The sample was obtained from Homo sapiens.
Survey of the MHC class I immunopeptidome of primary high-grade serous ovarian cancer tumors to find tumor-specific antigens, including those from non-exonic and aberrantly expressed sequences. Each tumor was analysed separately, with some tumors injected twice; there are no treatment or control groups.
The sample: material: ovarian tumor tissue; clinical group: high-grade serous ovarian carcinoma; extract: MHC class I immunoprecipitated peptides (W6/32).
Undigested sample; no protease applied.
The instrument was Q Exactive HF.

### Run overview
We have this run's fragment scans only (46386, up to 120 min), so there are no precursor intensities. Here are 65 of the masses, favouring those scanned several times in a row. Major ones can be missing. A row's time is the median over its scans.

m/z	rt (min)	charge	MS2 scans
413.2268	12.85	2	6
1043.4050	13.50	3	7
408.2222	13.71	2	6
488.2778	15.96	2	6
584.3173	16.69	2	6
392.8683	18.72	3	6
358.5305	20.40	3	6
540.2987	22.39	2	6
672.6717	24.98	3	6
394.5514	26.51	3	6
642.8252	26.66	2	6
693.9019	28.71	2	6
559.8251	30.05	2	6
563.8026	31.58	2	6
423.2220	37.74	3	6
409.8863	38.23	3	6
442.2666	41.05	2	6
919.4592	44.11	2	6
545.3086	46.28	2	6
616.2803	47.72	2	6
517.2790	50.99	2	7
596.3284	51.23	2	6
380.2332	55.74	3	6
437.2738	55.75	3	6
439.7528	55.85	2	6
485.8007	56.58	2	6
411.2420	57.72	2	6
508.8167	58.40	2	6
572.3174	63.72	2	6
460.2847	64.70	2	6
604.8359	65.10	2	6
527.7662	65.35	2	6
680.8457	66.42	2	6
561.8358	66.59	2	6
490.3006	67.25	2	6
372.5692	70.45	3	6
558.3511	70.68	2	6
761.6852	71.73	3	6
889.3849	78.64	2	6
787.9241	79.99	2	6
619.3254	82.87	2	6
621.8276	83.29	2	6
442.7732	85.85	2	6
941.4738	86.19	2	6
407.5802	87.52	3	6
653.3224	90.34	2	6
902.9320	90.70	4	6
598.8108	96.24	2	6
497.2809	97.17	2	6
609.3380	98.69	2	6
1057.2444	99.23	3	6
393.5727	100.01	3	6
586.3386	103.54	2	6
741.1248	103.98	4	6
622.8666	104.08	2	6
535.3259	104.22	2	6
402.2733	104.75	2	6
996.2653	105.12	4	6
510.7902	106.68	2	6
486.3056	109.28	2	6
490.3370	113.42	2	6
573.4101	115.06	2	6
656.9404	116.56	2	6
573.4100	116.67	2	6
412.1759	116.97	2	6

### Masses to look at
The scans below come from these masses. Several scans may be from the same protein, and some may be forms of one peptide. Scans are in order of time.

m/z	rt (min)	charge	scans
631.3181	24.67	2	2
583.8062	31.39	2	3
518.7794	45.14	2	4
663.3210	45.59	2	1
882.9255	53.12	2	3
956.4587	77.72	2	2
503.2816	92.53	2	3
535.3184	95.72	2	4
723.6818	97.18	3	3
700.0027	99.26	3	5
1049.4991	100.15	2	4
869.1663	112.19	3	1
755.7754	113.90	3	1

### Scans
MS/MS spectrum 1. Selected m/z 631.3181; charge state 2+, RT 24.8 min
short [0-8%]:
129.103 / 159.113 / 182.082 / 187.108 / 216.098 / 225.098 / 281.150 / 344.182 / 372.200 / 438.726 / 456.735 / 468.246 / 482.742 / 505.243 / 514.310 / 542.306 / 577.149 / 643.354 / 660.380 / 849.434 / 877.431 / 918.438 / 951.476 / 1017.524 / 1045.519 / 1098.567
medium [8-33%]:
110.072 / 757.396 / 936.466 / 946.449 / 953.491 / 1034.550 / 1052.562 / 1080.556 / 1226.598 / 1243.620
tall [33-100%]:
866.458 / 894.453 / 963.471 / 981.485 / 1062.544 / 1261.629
First choice: SQRAVTNHSVY 99%
From: L-xylulose reductase (DCXR, Q7Z4W1)
Assignments:
963.47,b9-18
981.49,b9
894.45,b8
866.46,a8
1062.54,b10-18
1261.63,p
757.40,b7
110.07,imm H
1080.56,b10
953.49,a9
1052.56,a10
877.43,b8-17
542.31,b5
187.11,internal SV
159.11,internal SV-28
182.08,y1
643.35,b6
438.73,b8-18^2
505.24,y4
225.10,internal HS
514.31,a5
216.10,b2
281.15,y2
372.20,b3

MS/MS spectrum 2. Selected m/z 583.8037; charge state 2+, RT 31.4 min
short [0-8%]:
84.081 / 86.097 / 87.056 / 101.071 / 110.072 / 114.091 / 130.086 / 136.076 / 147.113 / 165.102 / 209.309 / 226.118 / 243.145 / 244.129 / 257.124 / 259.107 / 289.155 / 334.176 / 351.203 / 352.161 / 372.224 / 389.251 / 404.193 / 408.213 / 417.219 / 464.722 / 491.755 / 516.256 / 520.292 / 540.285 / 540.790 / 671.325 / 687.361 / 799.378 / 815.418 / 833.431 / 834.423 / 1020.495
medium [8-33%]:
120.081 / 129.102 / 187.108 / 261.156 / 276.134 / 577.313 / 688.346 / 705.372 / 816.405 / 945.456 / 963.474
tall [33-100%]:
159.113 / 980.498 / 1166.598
First choice: SVFQQGMKNK 99%
From: Sodium/potassium-transporting ATPase subunit alpha-1 (ATP1A1, P05023) (or a close relative)
Assignments:
980.50,y8
1166.60,p
159.11,a2
120.08,imm F
816.41,y7-17
187.11,b2
688.35,y6-17
577.31,y5
276.13,internal FQ
705.37,y6
129.10,y1-18
963.47,y8-17
261.16,y2
833.43,y7
147.11,y1
389.25,y3
84.08,imm K-17
334.18,b3
101.07,imm Q
130.09,y1-17
417.22,y7^2
404.19,internal FQQ
520.29,y4
244.13,y2-17
1020.50,b9
372.22,y3-17
257.12,internal QQ
243.15,y2-18
87.06,imm N
540.29,y9^2

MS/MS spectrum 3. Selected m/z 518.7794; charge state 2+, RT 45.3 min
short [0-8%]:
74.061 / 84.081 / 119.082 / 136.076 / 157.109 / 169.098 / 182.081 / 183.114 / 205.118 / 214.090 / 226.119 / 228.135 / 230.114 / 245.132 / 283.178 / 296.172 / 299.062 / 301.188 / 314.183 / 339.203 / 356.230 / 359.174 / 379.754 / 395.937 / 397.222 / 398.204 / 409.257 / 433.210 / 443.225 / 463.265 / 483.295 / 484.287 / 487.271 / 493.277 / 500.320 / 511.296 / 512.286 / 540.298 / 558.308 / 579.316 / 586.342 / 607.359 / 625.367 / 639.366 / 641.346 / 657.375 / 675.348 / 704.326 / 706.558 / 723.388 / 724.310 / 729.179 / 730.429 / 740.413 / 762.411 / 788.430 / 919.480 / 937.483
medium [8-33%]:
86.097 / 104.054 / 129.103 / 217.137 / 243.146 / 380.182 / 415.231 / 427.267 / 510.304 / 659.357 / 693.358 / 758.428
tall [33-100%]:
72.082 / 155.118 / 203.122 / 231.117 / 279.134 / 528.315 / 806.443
First choice: VMINKATPY 99%
From: NADH dehydrogenase [ubiquinone] 1 alpha subcomplex subunit 3 (NDUFA3, O95167)
Assignments:
203.12,a2
279.13,y2
72.08,imm V
231.12,b2
806.44,y7
415.23,internal NKAT
693.36,y6
86.10,imm L/I
758.43,b7
427.27,internal INKA
243.15,internal NK
380.18,y3
104.05,imm M
217.14,internal MI-28
579.32,y5
937.48,y8
788.43,y7-18
228.14,internal IN
84.08,imm K-17
740.41,b7-18
356.23,internal INK
433.21,y4-18
639.37,b6-18
657.38,b6
301.19,internal KAT
314.18,internal NKA
245.13,internal MI
74.06,imm T
182.08,y1
136.08,imm Y
675.35,y6-18
283.18,internal KAT-18
359.17,internal MIN
919.48,y8-18
586.34,b5
487.27,internal MINK
730.43,a7

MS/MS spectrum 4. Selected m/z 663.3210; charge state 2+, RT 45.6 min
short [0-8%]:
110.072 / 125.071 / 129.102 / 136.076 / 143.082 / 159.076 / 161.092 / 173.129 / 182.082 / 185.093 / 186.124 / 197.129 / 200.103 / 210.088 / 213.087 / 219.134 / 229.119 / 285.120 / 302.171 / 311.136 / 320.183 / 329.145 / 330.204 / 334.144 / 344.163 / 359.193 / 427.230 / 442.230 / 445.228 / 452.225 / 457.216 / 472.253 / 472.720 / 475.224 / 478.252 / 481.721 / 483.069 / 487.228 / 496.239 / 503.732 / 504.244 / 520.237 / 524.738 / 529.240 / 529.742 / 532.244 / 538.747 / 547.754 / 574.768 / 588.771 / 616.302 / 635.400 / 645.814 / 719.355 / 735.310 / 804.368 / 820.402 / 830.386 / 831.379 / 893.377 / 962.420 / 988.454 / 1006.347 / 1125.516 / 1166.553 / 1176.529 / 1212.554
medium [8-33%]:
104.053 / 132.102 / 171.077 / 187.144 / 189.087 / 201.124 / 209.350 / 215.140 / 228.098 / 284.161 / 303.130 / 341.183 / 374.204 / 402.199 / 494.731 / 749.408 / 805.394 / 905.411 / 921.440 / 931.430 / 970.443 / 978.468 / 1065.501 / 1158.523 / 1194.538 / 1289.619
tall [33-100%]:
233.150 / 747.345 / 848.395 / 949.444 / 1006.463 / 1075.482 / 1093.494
First choice: LSDRSGMTTGSTL 99%
From: L-xylulose reductase (DCXR, Q7Z4W1)
Assignments:
1006.46,b10
1093.49,b11
1075.48,b11-18
233.15,y2
949.44,b9
848.40,b8
747.35,b7
931.43,b9-18
1065.50,a11
215.14,y2-18
1194.54,b12
189.09,internal ST
132.10,y1
171.08,internal ST-18
494.73,b10-18^2
978.47,a10
201.12,b2
104.05,imm M
820.40,a8
616.30,b6
334.14,internal MTT
302.17,y3-18
1166.55,a12
1176.53,b12-18
1212.55,y12
1125.52,y11
830.39,b8-18
588.77,b12-18^2
359.19,y4-18
719.36,a7
173.13,a2
988.45,b10-18
159.08,internal TG
478.25,y5
320.18,y3
472.25,b4
161.09,internal ST-28
475.22,b9^2
503.73,b10^2

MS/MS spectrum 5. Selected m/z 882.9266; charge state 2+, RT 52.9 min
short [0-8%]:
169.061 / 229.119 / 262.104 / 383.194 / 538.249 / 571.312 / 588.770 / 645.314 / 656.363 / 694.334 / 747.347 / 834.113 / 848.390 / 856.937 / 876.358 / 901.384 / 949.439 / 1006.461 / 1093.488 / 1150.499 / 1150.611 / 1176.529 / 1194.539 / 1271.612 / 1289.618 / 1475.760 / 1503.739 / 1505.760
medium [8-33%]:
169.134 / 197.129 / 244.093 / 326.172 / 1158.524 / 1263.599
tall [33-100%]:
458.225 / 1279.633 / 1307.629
Compared with scan 4, the neutral mass is about 439.21 Da heavier. Recurring here: that scan's b7, b8, b9, b10, b11 and b12. Moved by the same mass: that scan's y1 to 571.31 (y6 here).
First choice: LSDRSGMTTGSTLPVEGG 90%
From: L-xylulose reductase (DCXR, Q7Z4W1)
Assignments:
1307.63,b13
1279.63,a13
458.23,y5
326.17,internal PVE
197.13,internal PV
169.13,internal PV-28
244.09,y3-18
1503.74,b15
1194.54,b12
262.10,y3
1176.53,b12-18
383.19,internal PVEG
1289.62,b13-18
1093.49,b11
747.35,b7
571.31,y6
588.77,b12-18^2
1006.46,b10
229.12,internal VE
694.33,b14-17^2
848.39,b8
645.31,b13-18^2
538.25,b11-18^2
949.44,b9

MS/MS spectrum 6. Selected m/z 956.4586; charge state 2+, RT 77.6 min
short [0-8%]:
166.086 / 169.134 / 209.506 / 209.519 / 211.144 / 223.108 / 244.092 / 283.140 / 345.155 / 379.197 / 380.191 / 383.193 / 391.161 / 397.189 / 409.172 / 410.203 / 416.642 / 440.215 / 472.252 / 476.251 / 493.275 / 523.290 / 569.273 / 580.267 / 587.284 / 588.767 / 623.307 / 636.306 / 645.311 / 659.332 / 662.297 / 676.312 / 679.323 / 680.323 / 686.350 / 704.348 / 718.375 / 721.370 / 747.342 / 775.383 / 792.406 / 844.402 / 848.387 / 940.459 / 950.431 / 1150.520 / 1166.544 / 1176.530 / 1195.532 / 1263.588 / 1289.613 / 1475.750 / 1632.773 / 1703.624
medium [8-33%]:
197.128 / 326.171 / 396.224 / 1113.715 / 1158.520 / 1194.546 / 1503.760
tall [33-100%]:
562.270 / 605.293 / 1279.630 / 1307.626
Compared with scan 5, the neutral mass is about 147.06 Da heavier. Recurring here: scan 5's b7, b8, b12, b13 and b15. Shifted by that mass: scan 5's y3 to 409.17 (y4 here), y5 to 605.29 (y6 here), y6 to 718.38 (y7 here).
First choice: LSDRSGMTTGSTLPVEGGF 99%
From: L-xylulose reductase (DCXR, Q7Z4W1)
Assignments:
1307.63,b13
605.29,y6
1279.63,a13
326.17,internal PVE
1503.76,b15
197.13,internal PV
1194.55,b12
223.11,y2
169.13,internal PV-28
409.17,y4
1475.75,a15
718.38,y7
1176.53,b12-18
166.09,y1
588.77,b12-18^2
383.19,internal PVEG
1166.54,a12
1289.61,b13-18
587.28,y6-18
747.34,b7
1632.77,b16
472.25,b4
391.16,y4-18
645.31,b13-18^2
848.39,b8
440.22,internal PVEGG
244.09,internal EGG
211.14,internal LP

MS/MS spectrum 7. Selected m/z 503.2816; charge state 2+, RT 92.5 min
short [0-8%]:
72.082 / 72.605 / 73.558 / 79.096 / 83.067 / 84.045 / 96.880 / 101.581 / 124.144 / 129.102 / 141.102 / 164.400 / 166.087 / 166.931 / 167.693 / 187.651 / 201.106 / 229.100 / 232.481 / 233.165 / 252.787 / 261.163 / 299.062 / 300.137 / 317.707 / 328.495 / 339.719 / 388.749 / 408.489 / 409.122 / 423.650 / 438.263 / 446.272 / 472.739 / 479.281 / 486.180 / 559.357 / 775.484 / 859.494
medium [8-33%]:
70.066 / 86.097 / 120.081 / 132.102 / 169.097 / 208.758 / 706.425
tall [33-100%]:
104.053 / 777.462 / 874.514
First choice: MPAFLRSAL 99%
From: U3 small nucleolar RNA-associated protein 4 homolog (UTP4, Q969X6)
Assignments:
874.51,y8
777.46,y7
104.05,imm M
706.43,y6
70.07,imm P
86.10,imm L/I
169.10,internal PA
132.10,y1
120.08,imm F
201.11,a2
559.36,y5
300.14,b3
446.27,y4
141.10,internal PA-28
229.10,b2

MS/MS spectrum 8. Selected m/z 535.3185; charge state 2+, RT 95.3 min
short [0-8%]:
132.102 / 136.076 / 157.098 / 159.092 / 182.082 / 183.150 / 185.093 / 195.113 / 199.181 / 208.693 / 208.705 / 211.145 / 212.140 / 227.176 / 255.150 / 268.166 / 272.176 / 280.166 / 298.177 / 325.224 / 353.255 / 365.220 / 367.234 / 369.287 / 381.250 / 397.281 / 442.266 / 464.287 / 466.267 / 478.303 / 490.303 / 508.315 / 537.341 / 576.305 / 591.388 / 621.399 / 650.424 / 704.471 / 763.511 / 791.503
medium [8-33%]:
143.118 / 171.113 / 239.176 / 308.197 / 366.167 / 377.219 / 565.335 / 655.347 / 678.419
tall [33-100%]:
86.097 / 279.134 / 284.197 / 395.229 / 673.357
First choice: AVILPPLSPY 99%
From: NADH dehydrogenase [ubiquinone] 1 alpha subcomplex subunit 3 (NDUFA3, O95167)
Assignments:
279.13,y2
673.36,y6
284.20,b3
395.23,internal PPLS
86.10,imm L/I
171.11,b2
143.12,a2
308.20,internal LPP
366.17,y3
655.35,y6-18
185.09,internal SP
298.18,internal PLS
199.18,internal IL-28
576.31,y5
791.50,b8
211.15,internal LP
157.10,internal SP-28
227.18,internal IL
591.39,b6
397.28,b4
704.47,b7
182.08,y1
136.08,imm Y
183.15,internal LP-28
195.11,internal PP
369.29,a4
763.51,a8
280.17,internal PLS-18

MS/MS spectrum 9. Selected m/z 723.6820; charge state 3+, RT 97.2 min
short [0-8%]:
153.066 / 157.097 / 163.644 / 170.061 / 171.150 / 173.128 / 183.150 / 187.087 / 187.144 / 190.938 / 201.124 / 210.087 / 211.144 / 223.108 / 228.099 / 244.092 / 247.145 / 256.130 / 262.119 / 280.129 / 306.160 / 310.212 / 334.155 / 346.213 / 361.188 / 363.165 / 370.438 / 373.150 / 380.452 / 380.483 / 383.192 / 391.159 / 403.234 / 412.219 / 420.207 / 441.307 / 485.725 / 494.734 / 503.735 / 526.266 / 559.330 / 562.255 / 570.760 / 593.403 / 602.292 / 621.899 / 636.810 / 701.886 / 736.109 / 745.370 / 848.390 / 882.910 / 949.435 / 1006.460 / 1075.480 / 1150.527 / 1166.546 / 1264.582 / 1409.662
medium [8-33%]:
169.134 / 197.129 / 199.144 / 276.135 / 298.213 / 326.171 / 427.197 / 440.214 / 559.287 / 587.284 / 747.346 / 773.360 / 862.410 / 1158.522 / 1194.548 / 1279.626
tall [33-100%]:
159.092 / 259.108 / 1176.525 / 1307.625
Against scan 6, the neutral mass is about 257.12 Da heavier. Recurring here: scan 6's b7, b8, b12 and b13. Shifted by that mass: scan 6's y6 to 862.41 (y8 here).
First choice: LSDRSGMTTGSTLPVEGGFWA 90%
From: L-xylulose reductase (DCXR, Q7Z4W1)
Assignments:
159.09,imm W
1307.63,b13
1176.53,b12-18
1279.63,a13
1194.55,b12
862.41,y8
326.17,internal PVE
559.29,b5
276.14,y2
169.13,internal PV-28
747.35,b7
587.28,internal PVEGGF
440.21,internal PVEGG
197.13,internal PV
494.73,b10-18^2
848.39,b8
1006.46,b10
949.44,b9
383.19,internal PVEG
310.21,internal LPV
1166.55,a12
211.14,internal LP
1075.48,b11-18
503.74,b10^2
334.16,internal FW
306.16,internal FW-28
391.16,internal EGGF
244.09,internal EGG
201.12,b2
262.12,internal GGF
183.15,internal LP-28
173.13,a2

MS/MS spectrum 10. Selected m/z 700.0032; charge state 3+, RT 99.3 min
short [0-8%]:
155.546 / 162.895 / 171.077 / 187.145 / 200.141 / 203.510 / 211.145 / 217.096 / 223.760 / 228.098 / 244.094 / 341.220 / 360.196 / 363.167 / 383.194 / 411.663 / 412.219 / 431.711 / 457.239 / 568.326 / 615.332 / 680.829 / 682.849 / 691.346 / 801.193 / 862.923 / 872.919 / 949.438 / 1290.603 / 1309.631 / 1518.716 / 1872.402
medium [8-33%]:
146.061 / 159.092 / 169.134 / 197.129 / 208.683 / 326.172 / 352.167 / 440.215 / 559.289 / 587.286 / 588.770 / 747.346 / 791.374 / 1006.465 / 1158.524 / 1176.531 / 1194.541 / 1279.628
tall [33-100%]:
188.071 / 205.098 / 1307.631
Compared with scan 9, this peptide measures about 71.04 Da lighter. Recurring here: scan 9's b5, b7, b9, b10, b12 and b13. Shifted by that mass: that scan's y2 to 205.10 (y1 here), y8 to 791.37 (y7 here).
First choice: LSDRSGMTTGSTLPVEGGFW 90%
From: L-xylulose reductase (DCXR, Q7Z4W1)
Assignments:
205.10,y1
1307.63,b13
1176.53,b12-18
1279.63,a13
791.37,y7
169.13,internal PV-28
326.17,internal PVE
159.09,imm W
1194.54,b12
197.13,internal PV
559.29,b5
588.77,b12-18^2
352.17,y2
747.35,b7
1006.47,b10
440.22,internal PVEGG
587.29,internal PVEGGF
949.44,b9
1290.60,b13-17
211.15,internal LP
383.19,internal PVEG
244.09,internal EGG

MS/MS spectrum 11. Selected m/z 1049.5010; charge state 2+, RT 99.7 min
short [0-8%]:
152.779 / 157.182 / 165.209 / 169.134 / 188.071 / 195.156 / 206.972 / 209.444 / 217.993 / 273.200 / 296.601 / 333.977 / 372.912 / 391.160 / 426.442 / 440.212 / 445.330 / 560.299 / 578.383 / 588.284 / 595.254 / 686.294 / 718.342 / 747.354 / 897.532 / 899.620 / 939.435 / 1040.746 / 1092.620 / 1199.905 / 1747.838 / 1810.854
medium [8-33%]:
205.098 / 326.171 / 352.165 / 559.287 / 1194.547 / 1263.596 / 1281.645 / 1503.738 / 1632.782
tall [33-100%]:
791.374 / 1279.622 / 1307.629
Same neutral mass as scan 10, in a different charge state and at about the same time. The peaks in common include that scan's b5, b7, b12, b13, y1, y2 and y7.
First choice: LSDRSGMTTGSTLPVEGGFW 90%
From: L-xylulose reductase (DCXR, Q7Z4W1)
Assignments:
1307.63,b13
791.37,y7
1503.74,b15
205.10,y1
1632.78,b16
326.17,internal PVE
352.17,y2
1194.55,b12
559.29,b5
440.21,internal PVEGG
747.35,b7
391.16,internal EGGF
595.25,y5

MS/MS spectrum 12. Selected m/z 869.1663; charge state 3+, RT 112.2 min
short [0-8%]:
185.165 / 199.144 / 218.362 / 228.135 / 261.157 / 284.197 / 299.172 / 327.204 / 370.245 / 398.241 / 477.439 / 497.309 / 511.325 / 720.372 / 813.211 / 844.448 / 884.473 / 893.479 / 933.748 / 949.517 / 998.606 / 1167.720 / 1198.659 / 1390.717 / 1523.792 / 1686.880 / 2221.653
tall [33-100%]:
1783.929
First choice: VVGGLAVILPPLSPYFKYSVMINK 60%
From: NADH dehydrogenase [ubiquinone] 1 alpha subcomplex subunit 3 (NDUFA3, O95167), if the peptide is right
Assignments:
1783.93,y15
497.31,b6
1686.88,y14
299.17,internal GGLA
284.20,internal LAV
327.20,internal VGGL
228.14,internal IN
261.16,y2
199.14,b2

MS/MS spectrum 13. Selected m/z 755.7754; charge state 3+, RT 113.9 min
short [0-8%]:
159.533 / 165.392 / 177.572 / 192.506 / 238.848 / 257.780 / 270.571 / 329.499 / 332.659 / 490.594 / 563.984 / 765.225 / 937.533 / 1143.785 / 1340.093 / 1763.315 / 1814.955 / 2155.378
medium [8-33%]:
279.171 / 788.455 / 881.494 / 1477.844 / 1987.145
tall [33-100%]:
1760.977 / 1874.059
First choice: RIPLGKFAEVEHVVNAILFL 60%
From: L-xylulose reductase (DCXR, Q7Z4W1), if the peptide is right
Assignments:
1760.98,b16
1874.06,b17
1987.15,b18
279.17,y2
788.46,b14^2
937.53,b17^2

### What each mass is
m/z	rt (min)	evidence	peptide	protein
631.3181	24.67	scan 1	SQRAVTNHSVY	DCXR
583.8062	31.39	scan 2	SVFQQGMKNK	ATP1A1 (or a close relative)
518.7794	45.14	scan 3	VMINKATPY	NDUFA3
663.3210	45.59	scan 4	LSDRSGMTTGSTL	DCXR
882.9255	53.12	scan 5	LSDRSGMTTGSTLPVEGG	DCXR
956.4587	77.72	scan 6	LSDRSGMTTGSTLPVEGGF	DCXR
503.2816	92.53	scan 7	MPAFLRSAL	UTP4
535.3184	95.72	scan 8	AVILPPLSPY	NDUFA3
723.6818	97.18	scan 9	LSDRSGMTTGSTLPVEGGFWA	DCXR
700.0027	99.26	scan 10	LSDRSGMTTGSTLPVEGGFW	DCXR
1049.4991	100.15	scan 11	LSDRSGMTTGSTLPVEGGFW	DCXR
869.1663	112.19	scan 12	VVGGLAVILPPLSPYFKYSVMINK (uncertain)	NDUFA3, if the peptide is right
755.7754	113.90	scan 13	RIPLGKFAEVEHVVNAILFL (uncertain)	DCXR, if the peptide is right

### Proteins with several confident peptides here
- Scans 1, 4, 5, 6, 9, 10 and 11: 6 peptides of L-xylulose reductase (DCXR, Q7Z4W1). These scans cover residues 139-149 and 223-243 of its 244 residues. Scan 13 may belong here too.
- Scans 3 and 8: 2 peptides of NADH dehydrogenase [ubiquinone] 1 alpha subcomplex subunit 3 (NDUFA3, O95167). These scans cover residues 29-38 and 43-51 of its 84 residues. Scan 12 may belong here too.